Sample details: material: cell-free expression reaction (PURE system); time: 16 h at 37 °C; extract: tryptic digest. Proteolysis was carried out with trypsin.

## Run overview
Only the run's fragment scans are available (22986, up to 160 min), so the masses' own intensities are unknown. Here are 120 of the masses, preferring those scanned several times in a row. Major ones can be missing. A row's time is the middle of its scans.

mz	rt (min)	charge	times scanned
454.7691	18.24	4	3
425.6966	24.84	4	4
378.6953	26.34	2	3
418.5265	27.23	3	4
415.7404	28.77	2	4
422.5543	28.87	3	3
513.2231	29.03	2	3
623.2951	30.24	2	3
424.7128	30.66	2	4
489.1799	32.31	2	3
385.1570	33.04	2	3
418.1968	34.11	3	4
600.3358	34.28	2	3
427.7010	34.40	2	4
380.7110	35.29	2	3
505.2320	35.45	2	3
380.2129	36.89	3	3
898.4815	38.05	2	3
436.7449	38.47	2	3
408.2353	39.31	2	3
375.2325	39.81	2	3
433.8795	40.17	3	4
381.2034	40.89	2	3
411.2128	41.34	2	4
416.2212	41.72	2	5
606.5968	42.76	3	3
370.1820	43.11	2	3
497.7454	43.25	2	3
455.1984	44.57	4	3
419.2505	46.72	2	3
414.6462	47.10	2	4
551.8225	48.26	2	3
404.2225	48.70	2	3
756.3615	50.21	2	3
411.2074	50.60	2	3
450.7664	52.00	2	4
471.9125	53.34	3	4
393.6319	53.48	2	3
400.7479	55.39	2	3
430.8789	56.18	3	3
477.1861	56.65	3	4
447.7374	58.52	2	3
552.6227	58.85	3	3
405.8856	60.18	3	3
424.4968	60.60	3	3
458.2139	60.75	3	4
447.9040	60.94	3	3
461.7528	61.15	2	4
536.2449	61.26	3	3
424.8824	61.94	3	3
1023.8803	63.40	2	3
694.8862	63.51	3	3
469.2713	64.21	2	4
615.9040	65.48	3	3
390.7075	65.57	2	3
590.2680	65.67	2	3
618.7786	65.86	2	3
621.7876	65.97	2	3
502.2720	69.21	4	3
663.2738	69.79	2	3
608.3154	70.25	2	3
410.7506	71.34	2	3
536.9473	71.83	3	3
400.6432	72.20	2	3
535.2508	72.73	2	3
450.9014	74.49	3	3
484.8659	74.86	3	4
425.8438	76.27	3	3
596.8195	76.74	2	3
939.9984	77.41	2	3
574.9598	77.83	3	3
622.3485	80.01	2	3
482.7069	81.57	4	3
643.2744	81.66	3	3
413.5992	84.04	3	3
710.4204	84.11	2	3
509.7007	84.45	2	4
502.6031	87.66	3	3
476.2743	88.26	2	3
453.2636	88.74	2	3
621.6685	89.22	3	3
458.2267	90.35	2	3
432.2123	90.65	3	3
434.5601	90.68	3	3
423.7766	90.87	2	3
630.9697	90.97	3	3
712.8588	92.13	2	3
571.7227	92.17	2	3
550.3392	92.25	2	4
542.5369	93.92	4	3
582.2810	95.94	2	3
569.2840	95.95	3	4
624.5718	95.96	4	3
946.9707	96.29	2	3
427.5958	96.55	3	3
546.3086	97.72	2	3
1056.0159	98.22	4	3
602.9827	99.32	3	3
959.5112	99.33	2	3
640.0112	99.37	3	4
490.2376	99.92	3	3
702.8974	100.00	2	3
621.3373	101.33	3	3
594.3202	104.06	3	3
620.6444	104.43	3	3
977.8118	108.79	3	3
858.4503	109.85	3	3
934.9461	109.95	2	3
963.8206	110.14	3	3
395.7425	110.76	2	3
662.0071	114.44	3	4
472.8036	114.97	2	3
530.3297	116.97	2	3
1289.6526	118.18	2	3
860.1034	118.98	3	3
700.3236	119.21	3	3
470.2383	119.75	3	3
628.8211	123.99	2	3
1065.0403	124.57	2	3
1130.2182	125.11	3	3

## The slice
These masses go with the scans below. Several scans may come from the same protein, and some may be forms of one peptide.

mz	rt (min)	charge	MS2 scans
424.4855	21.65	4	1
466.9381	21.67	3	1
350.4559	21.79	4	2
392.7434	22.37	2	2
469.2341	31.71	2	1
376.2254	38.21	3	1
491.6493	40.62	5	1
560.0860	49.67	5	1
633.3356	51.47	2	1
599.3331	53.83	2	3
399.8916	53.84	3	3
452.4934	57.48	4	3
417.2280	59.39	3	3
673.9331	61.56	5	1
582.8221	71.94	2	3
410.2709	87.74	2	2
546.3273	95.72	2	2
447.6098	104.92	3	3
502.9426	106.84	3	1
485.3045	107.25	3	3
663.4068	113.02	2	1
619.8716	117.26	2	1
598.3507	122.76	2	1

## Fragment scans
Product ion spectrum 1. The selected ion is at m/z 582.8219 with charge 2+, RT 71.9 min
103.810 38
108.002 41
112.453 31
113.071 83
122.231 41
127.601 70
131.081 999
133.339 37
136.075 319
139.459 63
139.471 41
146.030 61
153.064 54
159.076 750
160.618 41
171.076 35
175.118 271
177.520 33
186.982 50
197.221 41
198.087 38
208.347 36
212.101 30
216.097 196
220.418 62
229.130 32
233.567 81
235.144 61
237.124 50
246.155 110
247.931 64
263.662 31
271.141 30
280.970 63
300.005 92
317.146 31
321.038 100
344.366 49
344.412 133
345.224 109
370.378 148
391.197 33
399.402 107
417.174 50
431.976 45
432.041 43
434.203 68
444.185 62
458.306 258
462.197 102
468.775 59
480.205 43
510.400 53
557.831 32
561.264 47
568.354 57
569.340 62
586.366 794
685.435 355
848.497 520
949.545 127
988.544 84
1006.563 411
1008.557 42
Fragment annotation: 131.081 (a2); 136.075 (Y immonium); 159.076 (b2); 175.118 (y1); 198.087 (b3-18); 216.097 (b3); 229.130 (y2-17); 246.155 (y2); 317.146 (b4); 345.224 (y3); 391.197 (YVQ internal); 458.306 (y4); 462.197 (b5-18); 480.205 (b5); 561.264 (b6-18); 569.340 (y5-17); 586.366 (y5); 685.435 (y6); 848.497 (y7); 949.545 (y8); 988.544 (y9-18); 1006.563 (y9)
Putative peptide: SAGTYVQIVAR
Assignment confidence: 99%
From: Large ribosomal subunit protein uL2 (rplB, P60424, Escherichia coli)

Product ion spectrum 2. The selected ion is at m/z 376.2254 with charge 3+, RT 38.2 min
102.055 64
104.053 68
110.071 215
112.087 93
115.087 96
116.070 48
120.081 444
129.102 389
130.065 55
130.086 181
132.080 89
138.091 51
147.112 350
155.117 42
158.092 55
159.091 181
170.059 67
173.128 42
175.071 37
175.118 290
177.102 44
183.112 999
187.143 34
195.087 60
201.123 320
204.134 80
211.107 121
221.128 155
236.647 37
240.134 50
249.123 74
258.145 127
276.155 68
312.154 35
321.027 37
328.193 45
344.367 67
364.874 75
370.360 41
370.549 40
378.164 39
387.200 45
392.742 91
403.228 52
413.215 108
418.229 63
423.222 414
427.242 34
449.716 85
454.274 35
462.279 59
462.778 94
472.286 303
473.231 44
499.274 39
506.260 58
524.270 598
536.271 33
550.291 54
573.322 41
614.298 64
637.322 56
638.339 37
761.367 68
Fragment annotation: 112.087 (R-17 immonium); 158.092 (y1-17); 159.091 (W immonium); 175.118 (y1); 236.647 (y4^2); 328.193 (b5^2); 370.549 (prec-17^3); 392.742 (y7^2); 427.242 (b7^2); 454.274 (y4-18); 462.279 (y8-17^2); 472.286 (y4); 499.274 (b4)
Putative peptide: WRGVRPTVR
Assignment confidence: 98%
From: Large ribosomal subunit protein uL2 (rplB, P60424, Escherichia coli)

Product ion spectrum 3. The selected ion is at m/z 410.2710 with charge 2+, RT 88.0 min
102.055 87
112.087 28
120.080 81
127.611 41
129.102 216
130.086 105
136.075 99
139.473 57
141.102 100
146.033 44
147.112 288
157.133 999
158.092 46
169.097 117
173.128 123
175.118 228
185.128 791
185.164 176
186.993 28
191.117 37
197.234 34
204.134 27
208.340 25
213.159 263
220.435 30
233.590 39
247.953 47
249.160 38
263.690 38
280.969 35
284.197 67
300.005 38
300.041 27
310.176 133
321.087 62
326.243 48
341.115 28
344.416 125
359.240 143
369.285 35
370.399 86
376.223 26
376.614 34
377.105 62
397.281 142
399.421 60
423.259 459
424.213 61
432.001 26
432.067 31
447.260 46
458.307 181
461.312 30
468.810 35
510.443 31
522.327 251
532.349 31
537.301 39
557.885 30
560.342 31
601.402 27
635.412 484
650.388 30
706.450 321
Fragment annotation: 129.102 (y1-18); 130.086 (y1-17); 136.075 (Y immonium); 147.112 (y1); 157.133 (a2); 185.128 (b2); 185.164 (LV-28 internal); 213.159 (LV internal); 284.197 (ALV internal); 310.176 (y2); 326.243 (LVL internal); 369.285 (a4); 376.223 (VLY internal); 397.281 (b4); 423.259 (y3); 522.327 (y4); 635.412 (y5); 706.450 (y6)
Putative peptide: IALVLYK
Assignment confidence: 99%
From: Large ribosomal subunit protein uL2 (rplB, P60424, Escherichia coli)

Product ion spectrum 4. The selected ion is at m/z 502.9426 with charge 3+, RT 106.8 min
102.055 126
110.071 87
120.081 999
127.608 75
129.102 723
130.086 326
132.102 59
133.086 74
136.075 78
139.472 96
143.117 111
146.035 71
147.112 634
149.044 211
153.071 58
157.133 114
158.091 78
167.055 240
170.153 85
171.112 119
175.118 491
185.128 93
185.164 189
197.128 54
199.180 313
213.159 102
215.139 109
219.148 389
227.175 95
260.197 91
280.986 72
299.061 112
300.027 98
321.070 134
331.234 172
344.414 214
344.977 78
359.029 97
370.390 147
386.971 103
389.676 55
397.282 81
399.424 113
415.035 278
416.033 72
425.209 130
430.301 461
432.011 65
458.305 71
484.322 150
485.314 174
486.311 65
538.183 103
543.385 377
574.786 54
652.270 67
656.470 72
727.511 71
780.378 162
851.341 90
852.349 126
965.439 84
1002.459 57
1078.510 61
Fragment annotation: 102.055 (E immonium); 129.102 (y1-18); 130.086 (y1-17); 147.112 (y1); 260.197 (y2); 331.234 (y3); 397.282 (ALLV internal); 430.301 (y4); 485.314 (y9^2); 538.183 (b4); 543.385 (y5); 656.470 (y6); 727.511 (y7); 851.341 (b7)
Putative peptide: LKENLEALLVALK and an iron(III) ion in place of three protons (+52.911 Da), position not fixed by the fragments
Assignment confidence: 90%
From: Large ribosomal subunit protein uL1 (rplA, P0A7L2, Escherichia coli)

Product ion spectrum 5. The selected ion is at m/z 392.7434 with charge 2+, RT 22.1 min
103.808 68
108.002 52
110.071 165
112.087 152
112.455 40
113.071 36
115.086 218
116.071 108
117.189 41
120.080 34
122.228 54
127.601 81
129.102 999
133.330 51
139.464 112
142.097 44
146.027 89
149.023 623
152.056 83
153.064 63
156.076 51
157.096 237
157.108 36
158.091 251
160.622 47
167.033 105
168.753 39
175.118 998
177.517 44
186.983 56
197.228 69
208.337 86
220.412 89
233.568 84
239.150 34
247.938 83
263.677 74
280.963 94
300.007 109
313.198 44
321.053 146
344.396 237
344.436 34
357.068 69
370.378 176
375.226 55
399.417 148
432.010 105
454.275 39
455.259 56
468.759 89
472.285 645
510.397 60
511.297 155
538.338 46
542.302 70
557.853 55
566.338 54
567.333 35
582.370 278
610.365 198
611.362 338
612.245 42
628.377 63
Against scan 2, this peptide measures about 342.18 Da lighter. The peaks in common include that scan's y1 and y4. Moved by the same mass: scan 2's b4 to 157.096 (b2 here).
Fragment annotation: 112.087 (R-17 immonium); 129.102 (a2); 157.096 (b2); 157.108 (y1-18); 158.091 (y1-17); 175.118 (y1); 313.198 (b3); 454.275 (y4-18); 455.259 (y4-17); 472.285 (y4); 511.297 (b5); 582.370 (a6); 610.365 (b6); 611.362 (y5-17); 628.377 (y5)
Putative peptide: GVRPTVR
Assignment confidence: 90%
From: Large ribosomal subunit protein uL2 (rplB, P60424, Escherichia coli)

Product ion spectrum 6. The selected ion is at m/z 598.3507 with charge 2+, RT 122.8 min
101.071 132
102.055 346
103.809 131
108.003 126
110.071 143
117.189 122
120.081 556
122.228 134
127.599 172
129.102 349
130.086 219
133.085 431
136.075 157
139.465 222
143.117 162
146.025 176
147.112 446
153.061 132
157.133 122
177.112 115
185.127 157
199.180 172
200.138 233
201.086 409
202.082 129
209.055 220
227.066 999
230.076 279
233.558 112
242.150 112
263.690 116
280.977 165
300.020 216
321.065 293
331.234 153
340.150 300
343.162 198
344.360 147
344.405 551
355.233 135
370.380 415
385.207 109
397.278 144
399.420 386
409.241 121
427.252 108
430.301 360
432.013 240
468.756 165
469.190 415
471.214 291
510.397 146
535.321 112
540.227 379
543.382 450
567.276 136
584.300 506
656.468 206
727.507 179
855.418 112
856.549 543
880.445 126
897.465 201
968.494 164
Against scan 4, this peptide measures about 311.12 Da lighter. Recurring here: scan 4's y1, y3, y4, y5, y6 and y7. Shifted by that mass: scan 4's b4 to 227.066 (b2 here), b7 to 540.227 (b5 here).
Fragment annotation: 102.055 (a1); 129.102 (y1-18); 130.086 (y1-17); 147.112 (y1); 209.055 (b2-18); 227.066 (b2); 331.234 (y3); 340.150 (b3); 397.278 (ALLV internal); 427.252 (LEAL internal); 430.301 (y4); 469.190 (b4); 540.227 (b5); 543.382 (y5); 656.468 (y6); 727.507 (y7); 856.549 (y8)
Putative peptide: EN[Ammonia-loss]LEALLVALK
Assignment confidence: 75%
From: Large ribosomal subunit protein uL1 (rplA, P0A7L2, Escherichia coli), if the peptide is right

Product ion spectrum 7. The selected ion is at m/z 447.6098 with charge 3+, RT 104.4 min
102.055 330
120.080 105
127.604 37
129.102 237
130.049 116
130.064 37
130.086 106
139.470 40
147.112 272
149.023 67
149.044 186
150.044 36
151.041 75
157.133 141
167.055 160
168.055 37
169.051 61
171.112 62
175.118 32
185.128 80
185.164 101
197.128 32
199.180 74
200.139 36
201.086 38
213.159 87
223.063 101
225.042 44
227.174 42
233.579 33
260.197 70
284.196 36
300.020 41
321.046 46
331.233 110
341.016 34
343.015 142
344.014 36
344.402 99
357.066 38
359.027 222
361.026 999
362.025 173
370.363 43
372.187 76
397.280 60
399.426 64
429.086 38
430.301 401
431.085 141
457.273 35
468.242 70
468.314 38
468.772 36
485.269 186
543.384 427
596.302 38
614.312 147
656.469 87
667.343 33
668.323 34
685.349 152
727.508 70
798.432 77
Against scan 4, the neutral mass is about 166.00 Da lighter. Shared peaks include scan 4's y1, y2, y3, y4, y5, y6 and y7. Moved by the same mass: scan 4's b4 to 372.187 (b3 here), b7 to 685.349 (b6 here).
Fragment annotation: 102.055 (E immonium); 129.102 (y1-18); 130.086 (y1-17); 147.112 (y1); 260.197 (y2); 284.196 (LVA internal); 331.233 (y3); 372.187 (b3); 397.280 (ALLV internal); 430.301 (y4); 457.273 (a4); 468.242 (b4-17); 485.269 (b4); 543.384 (y5); 596.302 (b5-18); 614.312 (b5); 656.469 (y6); 667.343 (b6-18); 668.323 (b6-17); 685.349 (b6); 727.508 (y7); 798.432 (b7)
Putative peptide: KENLEALLVALK
Assignment confidence: 99%
From: Large ribosomal subunit protein uL1 (rplA, P0A7L2, Escherichia coli)

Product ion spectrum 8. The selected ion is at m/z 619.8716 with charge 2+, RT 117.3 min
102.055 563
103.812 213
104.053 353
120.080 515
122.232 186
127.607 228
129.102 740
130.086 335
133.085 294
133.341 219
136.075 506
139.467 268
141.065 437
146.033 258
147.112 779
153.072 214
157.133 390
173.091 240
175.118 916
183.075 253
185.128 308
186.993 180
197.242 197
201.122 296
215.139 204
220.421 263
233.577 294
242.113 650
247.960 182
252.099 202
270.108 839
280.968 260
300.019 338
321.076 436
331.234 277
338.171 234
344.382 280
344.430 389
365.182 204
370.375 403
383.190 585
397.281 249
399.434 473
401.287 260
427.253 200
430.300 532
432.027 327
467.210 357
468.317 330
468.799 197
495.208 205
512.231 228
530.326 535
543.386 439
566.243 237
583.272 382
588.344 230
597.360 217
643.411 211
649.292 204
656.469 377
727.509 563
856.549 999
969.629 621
Compared with scan 7, the neutral mass is about 102.08 Da lighter. Recurring here: that scan's y1, y3, y4, y5, y6 and y7. Moved by the same mass: scan 7's b3 to 270.108 (b2 here), b4 to 383.190 (b3 here), b5 to 512.231 (b4 here), b6 to 583.272 (b5 here).
Fragment annotation: 102.055 (E immonium); 129.102 (y1-18); 130.086 (y1-17); 147.112 (y1); 242.113 (a2); 252.099 (b2-18); 270.108 (b2); 331.234 (y3); 365.182 (b3-18); 383.190 (b3); 397.281 (ALLV internal); 427.253 (LEAL internal); 430.300 (y4); 495.208 (b4-17); 512.231 (b4); 543.386 (y5); 566.243 (b5-17); 583.272 (b5); 656.469 (y6); 727.509 (y7); 856.549 (y8); 969.629 (y9)
Putative peptide: [Delta:H(2)C(2)]-ENLEALLVALK
Assignment confidence: 90%
From: Large ribosomal subunit protein uL1 (rplA, P0A7L2, Escherichia coli)

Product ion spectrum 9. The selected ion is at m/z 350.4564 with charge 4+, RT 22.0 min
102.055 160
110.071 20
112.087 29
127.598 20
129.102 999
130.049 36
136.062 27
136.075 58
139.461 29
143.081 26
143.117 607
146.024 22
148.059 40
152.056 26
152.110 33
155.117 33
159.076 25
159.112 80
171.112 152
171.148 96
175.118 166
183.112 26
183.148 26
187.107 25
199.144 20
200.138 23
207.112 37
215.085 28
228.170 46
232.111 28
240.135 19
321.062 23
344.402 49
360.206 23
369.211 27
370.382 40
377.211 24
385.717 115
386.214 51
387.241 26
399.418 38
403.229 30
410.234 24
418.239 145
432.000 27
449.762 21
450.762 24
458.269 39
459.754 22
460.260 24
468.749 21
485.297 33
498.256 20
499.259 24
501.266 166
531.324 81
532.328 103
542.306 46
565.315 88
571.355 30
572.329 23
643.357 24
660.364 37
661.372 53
Fragment annotation: 112.087 (R-17 immonium); 143.117 (a2); 171.112 (b2); 175.118 (y1); 360.206 (KCK internal); 377.211 (y10^3); 385.717 (y7^2); 410.234 (y11^3); 449.762 (y8^2); 485.297 (y4); 501.266 (y9^2); 565.315 (y10^2); 572.329 (y5)
Putative peptide: AVVKCKPTSPGRR
Assignment confidence: 99%
From: Large ribosomal subunit protein uL2 (rplB, P60424, Escherichia coli)

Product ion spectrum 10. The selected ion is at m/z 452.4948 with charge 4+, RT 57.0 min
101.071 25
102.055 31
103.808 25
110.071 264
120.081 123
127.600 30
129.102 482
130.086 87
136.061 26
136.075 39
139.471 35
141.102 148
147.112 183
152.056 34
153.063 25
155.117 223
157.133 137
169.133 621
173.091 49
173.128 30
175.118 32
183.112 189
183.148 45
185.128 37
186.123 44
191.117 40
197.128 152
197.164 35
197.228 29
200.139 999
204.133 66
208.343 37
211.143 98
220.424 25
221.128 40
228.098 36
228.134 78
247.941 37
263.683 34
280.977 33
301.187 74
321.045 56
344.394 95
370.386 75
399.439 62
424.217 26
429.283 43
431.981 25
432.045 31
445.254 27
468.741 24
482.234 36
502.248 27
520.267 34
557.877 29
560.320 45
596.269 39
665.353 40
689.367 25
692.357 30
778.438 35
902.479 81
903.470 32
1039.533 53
Fragment annotation: 102.055 (E immonium); 110.071 (H immonium); 129.102 (y1-18); 130.086 (y1-17); 147.112 (y1); 186.123 (y2-18); 200.139 (a2); 204.133 (y2); 228.134 (b2); 301.187 (y3); 429.283 (y4); 520.267 (y9^2); 560.320 (y5); 689.367 (y6); 692.357 (y13^2); 902.479 (y8); 1039.533 (y9)
Putative peptide: NIPVGSTVHNVEMKPGK
Assignment confidence: 99%
From: Large ribosomal subunit protein uL2 (rplB, P60424, Escherichia coli)

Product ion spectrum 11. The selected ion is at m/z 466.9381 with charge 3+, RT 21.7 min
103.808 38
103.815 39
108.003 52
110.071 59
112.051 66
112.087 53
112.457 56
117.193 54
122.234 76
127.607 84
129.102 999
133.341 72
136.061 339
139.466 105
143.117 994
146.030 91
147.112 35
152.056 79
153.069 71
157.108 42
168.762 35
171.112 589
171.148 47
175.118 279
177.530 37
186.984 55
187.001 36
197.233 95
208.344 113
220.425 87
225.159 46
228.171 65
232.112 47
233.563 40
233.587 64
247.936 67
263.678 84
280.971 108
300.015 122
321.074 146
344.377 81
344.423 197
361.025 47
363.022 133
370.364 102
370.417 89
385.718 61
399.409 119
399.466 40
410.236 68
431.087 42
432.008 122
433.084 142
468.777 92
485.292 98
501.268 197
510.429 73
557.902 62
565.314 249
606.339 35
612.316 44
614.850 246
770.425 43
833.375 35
The same neutral mass as scan 9, in a different charge state and at about the same time. Recurring here: scan 9's b2, y1, y4, y7^2, y9^2, y10^2 and y11^3.
Fragment annotation: 112.087 (R-17 immonium); 143.117 (a2); 157.108 (y1-18); 171.112 (b2); 175.118 (y1); 385.718 (y7^2); 410.236 (y11^3); 485.292 (y4); 501.268 (y9^2); 565.314 (y10^2); 606.339 (y11-17^2); 614.850 (y11^2); 770.425 (y7)
Putative peptide: AVVKCKPTSPGRR
Assignment confidence: 99%
From: Large ribosomal subunit protein uL2 (rplB, P60424, Escherichia coli)

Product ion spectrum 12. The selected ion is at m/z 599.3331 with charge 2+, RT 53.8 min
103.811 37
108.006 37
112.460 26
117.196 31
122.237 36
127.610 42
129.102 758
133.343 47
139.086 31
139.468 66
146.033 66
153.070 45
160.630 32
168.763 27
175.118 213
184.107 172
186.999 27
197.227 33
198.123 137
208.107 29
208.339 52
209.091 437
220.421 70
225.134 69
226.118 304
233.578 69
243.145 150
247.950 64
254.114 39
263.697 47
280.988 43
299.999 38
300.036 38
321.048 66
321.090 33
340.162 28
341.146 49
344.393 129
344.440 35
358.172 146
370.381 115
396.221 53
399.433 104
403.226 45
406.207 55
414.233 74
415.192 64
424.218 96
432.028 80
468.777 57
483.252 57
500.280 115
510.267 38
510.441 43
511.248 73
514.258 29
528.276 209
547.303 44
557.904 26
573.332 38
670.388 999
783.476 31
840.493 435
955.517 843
Fragment annotation: 175.118 (y1); 225.134 (b2-18); 226.118 (b2-17); 243.145 (b2); 340.162 (b3-18); 341.146 (b3-17); 358.172 (b3); 403.226 (y3); 414.233 (KDGI internal); 415.192 (b4); 500.280 (a5); 510.267 (b5-18); 511.248 (b5-17); 528.276 (b5); 573.332 (y5); 670.388 (y6); 783.476 (y7); 840.493 (y8); 955.517 (y9)
Putative peptide: NKDGIPAVVER
Assignment confidence: 99%
From: Large ribosomal subunit protein uL2 (rplB, P60424, Escherichia coli)

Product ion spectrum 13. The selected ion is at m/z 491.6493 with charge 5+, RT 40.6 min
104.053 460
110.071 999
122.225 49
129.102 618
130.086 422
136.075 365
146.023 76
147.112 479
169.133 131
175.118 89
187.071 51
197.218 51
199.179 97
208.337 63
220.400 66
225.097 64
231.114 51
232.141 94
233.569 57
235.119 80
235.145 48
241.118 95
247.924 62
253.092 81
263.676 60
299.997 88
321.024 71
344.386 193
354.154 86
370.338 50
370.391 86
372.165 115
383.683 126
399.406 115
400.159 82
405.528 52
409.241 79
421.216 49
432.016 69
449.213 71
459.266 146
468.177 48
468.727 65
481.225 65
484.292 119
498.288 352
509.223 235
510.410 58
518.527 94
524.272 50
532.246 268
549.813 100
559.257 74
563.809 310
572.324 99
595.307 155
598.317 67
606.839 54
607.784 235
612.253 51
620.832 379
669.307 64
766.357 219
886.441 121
Fragment annotation: 104.053 (M immonium); 110.071 (H immonium); 129.102 (a2); 175.118 (y1); 187.071 (GE internal); 225.097 (DH-28 internal); 232.141 (y2); 235.119 (HP internal); 253.092 (DH internal); 383.683 (y8^2); 405.528 (y12^3); 449.213 (PVDH internal); 498.288 (b10^2); 532.246 (y6); 559.257 (y11^2); 563.809 (b11^2); 607.784 (y12^2); 620.832 (b12^2); 669.307 (y7); 766.357 (y8)
Putative peptide: GVRPTVRGTAMNPVDHPHGGGEGR
Assignment confidence: 90%
From: Large ribosomal subunit protein uL2 (rplB, P60424, Escherichia coli)

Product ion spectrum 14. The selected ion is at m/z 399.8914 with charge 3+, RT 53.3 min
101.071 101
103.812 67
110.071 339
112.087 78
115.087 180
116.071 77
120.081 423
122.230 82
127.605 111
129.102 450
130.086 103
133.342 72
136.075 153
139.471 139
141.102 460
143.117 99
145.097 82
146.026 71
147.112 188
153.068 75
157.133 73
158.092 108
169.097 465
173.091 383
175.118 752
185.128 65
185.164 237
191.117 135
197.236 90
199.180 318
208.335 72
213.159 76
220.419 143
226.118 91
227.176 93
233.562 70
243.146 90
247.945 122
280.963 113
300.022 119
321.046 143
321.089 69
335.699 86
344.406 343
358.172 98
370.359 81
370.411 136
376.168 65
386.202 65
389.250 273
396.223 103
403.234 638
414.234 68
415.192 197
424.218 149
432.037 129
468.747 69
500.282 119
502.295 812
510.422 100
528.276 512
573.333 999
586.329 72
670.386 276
The same neutral mass as scan 12, in a different charge state and at about the same time. The peaks in common include scan 12's b2, b3, b4, b5, y1, y3, y5 and y6.
Fragment annotation: 112.087 (R-17 immonium); 158.092 (y1-17); 175.118 (y1); 226.118 (b2-17); 243.146 (b2); 335.699 (y6^2); 358.172 (b3); 386.202 (y3-17); 403.234 (y3); 414.234 (KDGI internal); 415.192 (b4); 500.282 (a5); 502.295 (y4); 528.276 (b5); 573.333 (y5); 670.386 (y6)
Putative peptide: NKDGIPAVVER
Assignment confidence: 99%
From: Large ribosomal subunit protein uL2 (rplB, P60424, Escherichia coli)

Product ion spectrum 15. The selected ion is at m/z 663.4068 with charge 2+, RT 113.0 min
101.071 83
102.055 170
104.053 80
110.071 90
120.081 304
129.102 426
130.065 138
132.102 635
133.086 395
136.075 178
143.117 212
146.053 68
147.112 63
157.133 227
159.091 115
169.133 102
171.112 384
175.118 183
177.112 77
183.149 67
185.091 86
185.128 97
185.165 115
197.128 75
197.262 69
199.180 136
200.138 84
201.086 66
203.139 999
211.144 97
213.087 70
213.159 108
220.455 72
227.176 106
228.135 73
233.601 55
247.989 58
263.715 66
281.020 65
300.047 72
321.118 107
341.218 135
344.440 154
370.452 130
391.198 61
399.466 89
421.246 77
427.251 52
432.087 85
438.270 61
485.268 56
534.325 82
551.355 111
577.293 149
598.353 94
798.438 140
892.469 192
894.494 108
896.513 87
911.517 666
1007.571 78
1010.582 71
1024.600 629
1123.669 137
Fragment annotation: 102.055 (E immonium); 132.102 (y1); 185.128 (y2-18); 203.139 (y2); 427.251 (LEAL internal); 485.268 (b4); 598.353 (b5); 798.438 (b7); 894.494 (b8-17); 911.517 (b8); 1007.571 (b9-17); 1024.600 (b9); 1123.669 (b10)
Putative peptide: LKENLEALLVAL
Assignment confidence: 98%
From: Large ribosomal subunit protein uL1 (rplA, P0A7L2, Escherichia coli)

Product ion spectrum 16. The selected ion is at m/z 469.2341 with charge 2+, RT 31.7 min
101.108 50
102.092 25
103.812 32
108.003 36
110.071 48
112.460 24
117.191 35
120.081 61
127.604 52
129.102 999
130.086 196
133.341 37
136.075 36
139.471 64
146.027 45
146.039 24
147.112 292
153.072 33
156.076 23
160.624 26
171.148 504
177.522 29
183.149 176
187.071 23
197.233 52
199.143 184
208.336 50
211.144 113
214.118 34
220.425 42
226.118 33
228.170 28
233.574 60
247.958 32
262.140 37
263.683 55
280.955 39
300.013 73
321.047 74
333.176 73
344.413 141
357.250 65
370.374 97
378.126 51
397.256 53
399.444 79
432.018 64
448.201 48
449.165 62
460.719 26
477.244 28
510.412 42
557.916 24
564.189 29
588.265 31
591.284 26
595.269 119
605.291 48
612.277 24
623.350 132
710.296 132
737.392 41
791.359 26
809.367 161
Fragment annotation: 101.108 (a1); 120.081 (F immonium); 129.102 (y1-18); 130.086 (y1-17); 147.112 (y1); 211.144 (b2-17); 228.170 (b2); 262.140 (y2); 333.176 (y3); 378.126 (DFD internal); 448.201 (y4); 449.165 (DFDA internal); 460.719 (prec-17^2); 588.265 (b5-17); 595.269 (y5); 605.291 (b5); 710.296 (y6); 791.359 (b7); 809.367 (y7)
Putative peptide: KVDFDADK
Assignment confidence: 99%
From: Large ribosomal subunit protein uL1 (rplA, P0A7L2, Escherichia coli)

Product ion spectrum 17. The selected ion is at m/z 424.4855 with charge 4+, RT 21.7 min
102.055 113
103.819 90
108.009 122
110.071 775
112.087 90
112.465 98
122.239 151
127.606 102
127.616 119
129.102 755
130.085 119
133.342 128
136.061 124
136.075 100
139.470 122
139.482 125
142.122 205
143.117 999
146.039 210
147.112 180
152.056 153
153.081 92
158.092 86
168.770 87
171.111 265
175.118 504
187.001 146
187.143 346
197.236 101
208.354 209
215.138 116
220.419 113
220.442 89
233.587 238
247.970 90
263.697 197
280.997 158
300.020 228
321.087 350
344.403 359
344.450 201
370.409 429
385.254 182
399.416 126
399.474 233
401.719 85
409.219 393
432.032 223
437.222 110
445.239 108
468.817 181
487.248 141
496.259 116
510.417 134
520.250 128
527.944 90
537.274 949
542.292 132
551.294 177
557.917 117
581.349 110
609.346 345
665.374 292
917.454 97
Fragment annotation: 110.071 (H immonium); 112.087 (R-17 immonium); 136.075 (Y immonium); 158.092 (y1-17); 175.118 (y1); 187.143 (a2); 215.138 (b2); 401.719 (y6^2); 409.219 (y3); 487.248 (y9^2); 496.259 (TTRH internal); 520.250 (y4-17); 527.944 (y14^3); 537.274 (y4); 581.349 (a5); 609.346 (b5); 665.374 (y5)
Putative peptide: ITTRHIGGGHKQAYR
Assignment confidence: 99%
From: Large ribosomal subunit protein uL2 (rplB, P60424, Escherichia coli)

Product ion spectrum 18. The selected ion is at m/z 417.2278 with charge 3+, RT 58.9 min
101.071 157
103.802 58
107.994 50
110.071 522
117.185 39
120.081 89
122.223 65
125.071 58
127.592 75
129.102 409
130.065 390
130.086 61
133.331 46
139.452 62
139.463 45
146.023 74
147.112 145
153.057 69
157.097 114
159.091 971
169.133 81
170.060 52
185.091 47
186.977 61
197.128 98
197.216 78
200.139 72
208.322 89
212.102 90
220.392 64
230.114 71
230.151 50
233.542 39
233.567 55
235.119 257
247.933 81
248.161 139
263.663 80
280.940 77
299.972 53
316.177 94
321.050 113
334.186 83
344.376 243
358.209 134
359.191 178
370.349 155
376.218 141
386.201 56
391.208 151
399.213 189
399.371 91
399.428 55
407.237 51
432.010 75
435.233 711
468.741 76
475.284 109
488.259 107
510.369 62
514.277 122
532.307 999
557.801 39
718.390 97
Fragment annotation: 101.071 (Q immonium); 110.071 (H immonium); 129.102 (y1-18); 130.086 (y1-17); 147.112 (y1); 157.097 (GV internal); 159.091 (W immonium); 169.133 (PV-28 internal); 197.128 (PV internal); 212.102 (QT-18 internal); 230.114 (QT internal); 230.151 (y2-18); 235.119 (b2); 248.161 (y2); 316.177 (b3-18); 334.186 (b3); 358.209 (y3-18); 359.191 (y3-17); 376.218 (y3); 386.201 (GVQT internal); 399.213 (y7-18^2); 407.237 (a4); 435.233 (b4); 475.284 (y4); 514.277 (b5-18); 532.307 (y5); 718.390 (y6)
Putative peptide: HPVTPWGVQTK
Assignment confidence: 99%
From: Large ribosomal subunit protein uL2 (rplB, P60424, Escherichia coli)

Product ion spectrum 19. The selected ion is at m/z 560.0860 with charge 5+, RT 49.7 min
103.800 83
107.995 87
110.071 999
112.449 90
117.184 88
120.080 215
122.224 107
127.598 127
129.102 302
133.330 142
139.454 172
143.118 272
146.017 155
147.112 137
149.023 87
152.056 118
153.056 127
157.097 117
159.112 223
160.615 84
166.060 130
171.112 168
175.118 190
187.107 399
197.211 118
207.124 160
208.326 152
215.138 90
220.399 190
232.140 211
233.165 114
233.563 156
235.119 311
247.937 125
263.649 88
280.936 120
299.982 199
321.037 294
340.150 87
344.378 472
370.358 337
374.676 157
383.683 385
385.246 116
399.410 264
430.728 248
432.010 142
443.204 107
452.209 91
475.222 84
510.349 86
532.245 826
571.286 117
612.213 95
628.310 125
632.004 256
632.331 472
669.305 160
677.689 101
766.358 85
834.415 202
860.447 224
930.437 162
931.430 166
Relative to scan 13, the neutral mass is about 342.18 Da heavier. Shared peaks include scan 13's y1, y2, y6, y7, y8 and y8^2.
Fragment annotation: 110.071 (H immonium); 175.118 (y1); 232.140 (y2); 340.150 (y10^3); 374.676 (y8-18^2); 383.683 (y8^2); 443.204 (y9-18^2); 452.209 (y9^2); 475.222 (y5); 532.245 (y6); 632.004 (b17^3); 669.305 (y7); 677.689 (b18^3); 766.358 (y8)
Putative peptide: WRGVRPTVRGTAMNPVDHPHGGGEGR
Assignment confidence: 90%
From: Large ribosomal subunit protein uL2 (rplB, P60424, Escherichia coli)

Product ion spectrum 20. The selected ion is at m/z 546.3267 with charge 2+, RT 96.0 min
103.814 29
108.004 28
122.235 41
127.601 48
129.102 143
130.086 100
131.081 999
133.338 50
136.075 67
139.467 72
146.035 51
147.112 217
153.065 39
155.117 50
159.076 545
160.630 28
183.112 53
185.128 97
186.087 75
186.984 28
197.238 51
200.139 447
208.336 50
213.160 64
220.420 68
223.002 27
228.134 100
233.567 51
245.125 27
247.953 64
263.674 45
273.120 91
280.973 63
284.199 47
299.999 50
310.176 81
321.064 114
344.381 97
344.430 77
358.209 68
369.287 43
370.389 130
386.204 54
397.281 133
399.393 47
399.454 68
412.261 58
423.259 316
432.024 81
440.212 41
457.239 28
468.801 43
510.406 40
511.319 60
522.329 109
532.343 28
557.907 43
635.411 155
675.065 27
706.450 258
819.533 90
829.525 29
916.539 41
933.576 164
Relative to scan 3, this peptide measures about 272.11 Da heavier. The peaks in common include scan 3's y1, y2, y3, y4, y5 and y6. Moved by the same mass: that scan's b2 to 457.239 (b5 here).
Fragment annotation: 129.102 (y1-18); 130.086 (y1-17); 131.081 (a2); 136.075 (Y immonium); 147.112 (y1); 159.076 (b2); 185.128 (IA internal); 186.087 (AN internal); 200.139 (NI-28 internal); 213.160 (LV internal); 228.134 (NI internal); 245.125 (a3); 273.120 (b3); 284.199 (ALV internal); 310.176 (y2); 358.209 (a4); 386.204 (b4); 397.281 (IALV internal); 423.259 (y3); 440.212 (b5-17); 457.239 (b5); 522.329 (y4); 635.411 (y5); 706.450 (y6); 819.533 (y7); 916.539 (y8-17); 933.576 (y8)
Putative peptide: SANIALVLYK
Assignment confidence: 99%
From: Large ribosomal subunit protein uL2 (rplB, P60424, Escherichia coli)

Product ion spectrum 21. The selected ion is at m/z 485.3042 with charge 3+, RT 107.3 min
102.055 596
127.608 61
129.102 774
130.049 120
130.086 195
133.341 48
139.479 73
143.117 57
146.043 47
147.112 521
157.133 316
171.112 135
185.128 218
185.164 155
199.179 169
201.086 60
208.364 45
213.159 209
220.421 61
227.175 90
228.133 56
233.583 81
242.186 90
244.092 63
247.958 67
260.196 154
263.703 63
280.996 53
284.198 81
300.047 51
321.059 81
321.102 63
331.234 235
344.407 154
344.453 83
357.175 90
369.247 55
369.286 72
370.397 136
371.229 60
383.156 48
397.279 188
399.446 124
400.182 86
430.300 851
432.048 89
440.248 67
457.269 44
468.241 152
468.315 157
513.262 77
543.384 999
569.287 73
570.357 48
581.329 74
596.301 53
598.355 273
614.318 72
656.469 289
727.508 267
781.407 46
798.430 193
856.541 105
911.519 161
Against scan 4, this peptide measures about 52.92 Da lighter. Shared peaks include that scan's y1, y2, y3, y4, y5, y6 and y7. Moved by the same mass: scan 4's b7 to 798.430.
Fragment annotation: 102.055 (E immonium); 129.102 (y1-18); 130.086 (y1-17); 143.117 (VA-28 internal); 147.112 (y1); 157.133 (AL-28 internal); 171.112 (VA internal); 185.128 (AL internal); 185.164 (LV-28 internal); 199.179 (LL-28 internal); 201.086 (EA internal); 213.159 (LV internal); 227.175 (LL internal); 228.133 (NL internal); 242.186 (b2); 244.092 (EN internal); 260.196 (y2); 284.198 (LVA internal); 331.234 (y3); 357.175 (ENL internal); 371.229 (b3); 397.279 (ALLV internal); 430.300 (y4); 468.241 (b4-17); 543.384 (y5); 570.357 (a5); 581.329 (b5-17); 598.355 (b5); 656.469 (y6); 727.508 (y7); 781.407 (b7-17); 798.430 (b7); 856.541 (y8); 911.519 (b8)
Putative peptide: LKENLEALLVALK
Assignment confidence: 99%
From: Large ribosomal subunit protein uL1 (rplA, P0A7L2, Escherichia coli)

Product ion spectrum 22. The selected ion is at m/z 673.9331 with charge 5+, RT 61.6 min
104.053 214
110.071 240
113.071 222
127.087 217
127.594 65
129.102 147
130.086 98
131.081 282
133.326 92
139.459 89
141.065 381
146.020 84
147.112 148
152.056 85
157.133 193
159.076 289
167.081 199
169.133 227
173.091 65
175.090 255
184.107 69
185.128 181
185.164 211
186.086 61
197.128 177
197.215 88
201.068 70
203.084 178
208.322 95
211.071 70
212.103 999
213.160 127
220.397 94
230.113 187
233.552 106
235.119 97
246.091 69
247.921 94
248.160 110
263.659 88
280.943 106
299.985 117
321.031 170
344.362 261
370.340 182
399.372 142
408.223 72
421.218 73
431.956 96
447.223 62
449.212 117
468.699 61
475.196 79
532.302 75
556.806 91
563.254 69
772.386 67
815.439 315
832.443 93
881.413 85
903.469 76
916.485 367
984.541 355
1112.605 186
Compared with scan 18, this peptide measures about 2115.97 Da heavier. The peaks in common include scan 18's y1, y2 and y5.
Fragment annotation: 104.053 (M immonium); 110.071 (H immonium); 129.102 (y1-18); 130.086 (y1-17); 131.081 (a2); 141.065 (b2-18); 147.112 (y1); 159.076 (b2); 169.133 (PV-28 internal); 173.091 (TA internal); 175.090 (AM-28 internal); 197.128 (PV internal); 203.084 (AM internal); 212.103 (b3-18); 230.113 (b3); 235.119 (HP internal); 246.091 (MN internal); 248.160 (y2); 408.223 (y7^2); 449.212 (PVDH internal); 475.196 (b5); 532.302 (y5); 556.806 (y10^2); 815.439 (y7); 916.485 (y8); 1112.605 (y10)
Putative peptide: GTAMNPVDHPHGGGEGRNFGKHPVTPWGVQTK
Assignment confidence: 90%
From: Large ribosomal subunit protein uL2 (rplB, P60424, Escherichia coli)

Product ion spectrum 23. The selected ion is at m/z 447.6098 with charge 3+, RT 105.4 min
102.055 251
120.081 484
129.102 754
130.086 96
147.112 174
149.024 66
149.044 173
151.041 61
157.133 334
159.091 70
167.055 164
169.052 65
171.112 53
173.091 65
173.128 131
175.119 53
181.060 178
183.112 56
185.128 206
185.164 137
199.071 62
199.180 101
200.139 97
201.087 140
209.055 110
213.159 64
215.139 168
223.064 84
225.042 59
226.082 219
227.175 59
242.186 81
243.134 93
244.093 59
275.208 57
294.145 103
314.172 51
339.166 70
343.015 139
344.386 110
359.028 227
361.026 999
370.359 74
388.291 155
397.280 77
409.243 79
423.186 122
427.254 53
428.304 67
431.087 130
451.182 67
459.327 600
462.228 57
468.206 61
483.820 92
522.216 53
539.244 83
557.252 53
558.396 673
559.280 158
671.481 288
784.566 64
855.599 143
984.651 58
Fragment annotation: 102.055 (a1); 129.102 (y1-18); 130.086 (y1-17); 147.112 (y1); 226.082 (b2-18); 244.093 (b2); 275.208 (y2); 314.172 (LEA internal); 339.166 (b3-18); 388.291 (y3); 397.280 (ALLV internal); 427.254 (LEAL internal); 428.304 (y8^2); 459.327 (y4); 468.206 (b4-18); 483.820 (y9-18^2); 539.244 (b5-18); 557.252 (b5); 558.396 (y5); 671.481 (y6); 784.566 (y7); 855.599 (y8); 984.651 (y9)
Putative peptide: ENLEALLVALKK
Assignment confidence: 99%
From: Large ribosomal subunit protein uL1 (rplA, P0A7L2, Escherichia coli)

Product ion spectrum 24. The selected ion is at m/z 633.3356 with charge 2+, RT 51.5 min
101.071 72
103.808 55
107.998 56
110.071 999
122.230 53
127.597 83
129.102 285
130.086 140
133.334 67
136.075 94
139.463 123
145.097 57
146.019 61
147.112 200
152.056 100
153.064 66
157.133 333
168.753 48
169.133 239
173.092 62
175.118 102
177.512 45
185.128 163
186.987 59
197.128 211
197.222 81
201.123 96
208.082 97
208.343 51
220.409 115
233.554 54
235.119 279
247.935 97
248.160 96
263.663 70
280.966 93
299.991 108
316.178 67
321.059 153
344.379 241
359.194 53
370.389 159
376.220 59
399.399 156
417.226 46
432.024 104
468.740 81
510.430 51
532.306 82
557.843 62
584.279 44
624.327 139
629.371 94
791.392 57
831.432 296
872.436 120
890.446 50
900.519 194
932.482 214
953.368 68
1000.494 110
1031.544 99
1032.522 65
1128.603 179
Against scan 18, the neutral mass is about 16.00 Da heavier. Recurring here: that scan's b2, y1, y2, y3 and y5.
Fragment annotation: 101.071 (Q immonium); 110.071 (H immonium); 129.102 (y1-18); 130.086 (y1-17); 147.112 (y1); 169.133 (PV-28 internal); 197.128 (PV internal); 201.123 (VT internal); 235.119 (b2); 248.160 (y2); 316.178 (b3-18); 359.194 (y3-17); 376.220 (y3); 417.226 (b4-18); 532.306 (y5); 584.279 (PW[Oxidation]GVQ internal); 624.327 (prec-18^2); 791.392 (b7); 831.432 (y7); 872.436 (b8-18); 890.446 (b8); 932.482 (y8); 1000.494 (b9-18); 1031.544 (y9); 1128.603 (y10)
Putative peptide: HPVTPW[Oxidation]GVQTK
Assignment confidence: 65%
Other contenders: HPVTP[Oxidation]WGVQTK, probability 10%
From: Large ribosomal subunit protein uL2 (rplB, P60424, Escherichia coli), if the peptide is right

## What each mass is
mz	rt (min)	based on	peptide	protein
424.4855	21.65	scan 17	ITTRHIGGGHKQAYR	rplB
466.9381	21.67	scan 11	AVVKCKPTSPGRR	rplB
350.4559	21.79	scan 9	AVVKCKPTSPGRR	rplB
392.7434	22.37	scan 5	GVRPTVR	rplB
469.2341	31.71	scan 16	KVDFDADK	rplA
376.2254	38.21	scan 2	WRGVRPTVR	rplB
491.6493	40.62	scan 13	GVRPTVRGTAMNPVDHPHGGGEGR	rplB
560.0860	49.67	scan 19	WRGVRPTVRGTAMNPVDHPHGGGEGR	rplB
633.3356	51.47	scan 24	HPVTPW[Oxidation]GVQTK (uncertain)	rplB, if the peptide is right
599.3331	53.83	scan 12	NKDGIPAVVER	rplB
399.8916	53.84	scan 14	NKDGIPAVVER	rplB
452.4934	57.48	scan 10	NIPVGSTVHNVEMKPGK	rplB
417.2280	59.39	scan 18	HPVTPWGVQTK	rplB
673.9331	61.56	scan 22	GTAMNPVDHPHGGGEGRNFGKHPVTPWGVQTK	rplB
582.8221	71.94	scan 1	SAGTYVQIVAR	rplB
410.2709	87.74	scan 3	IALVLYK	rplB
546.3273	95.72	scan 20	SANIALVLYK	rplB
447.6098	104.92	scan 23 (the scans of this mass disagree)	ENLEALLVALKK	rplA
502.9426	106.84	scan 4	LKENLEALLVALK, carrying an iron(III) ion in place of three protons (+52.911 Da) at an undetermined site	rplA
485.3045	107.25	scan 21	LKENLEALLVALK	rplA
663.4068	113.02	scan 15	LKENLEALLVAL	rplA
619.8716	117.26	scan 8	[Delta:H(2)C(2)]-ENLEALLVALK	rplA
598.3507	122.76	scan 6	EN[Ammonia-loss]LEALLVALK (uncertain)	rplA, if the peptide is right

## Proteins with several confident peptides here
- Scans 1, 2, 3, 5, 9, 10, 11, 12, 13, 14, 17, 18, 19, 20 and 22: 13 peptides of Large ribosomal subunit protein uL2 (rplB, P60424, Escherichia coli). These scans cover residues 2-14, 49-63, 70-80, 88-97, 134-150, 157-167 and 213-253 of its 273 residues. Scan 24 may belong here too.
- Scans 4, 7, 8, 15, 16, 21 and 23: 6 peptides of Large ribosomal subunit protein uL1 (rplA, P0A7L2, Escherichia coli). These scans cover residues 177-198 of its 234 residues. Scan 6 may belong here too.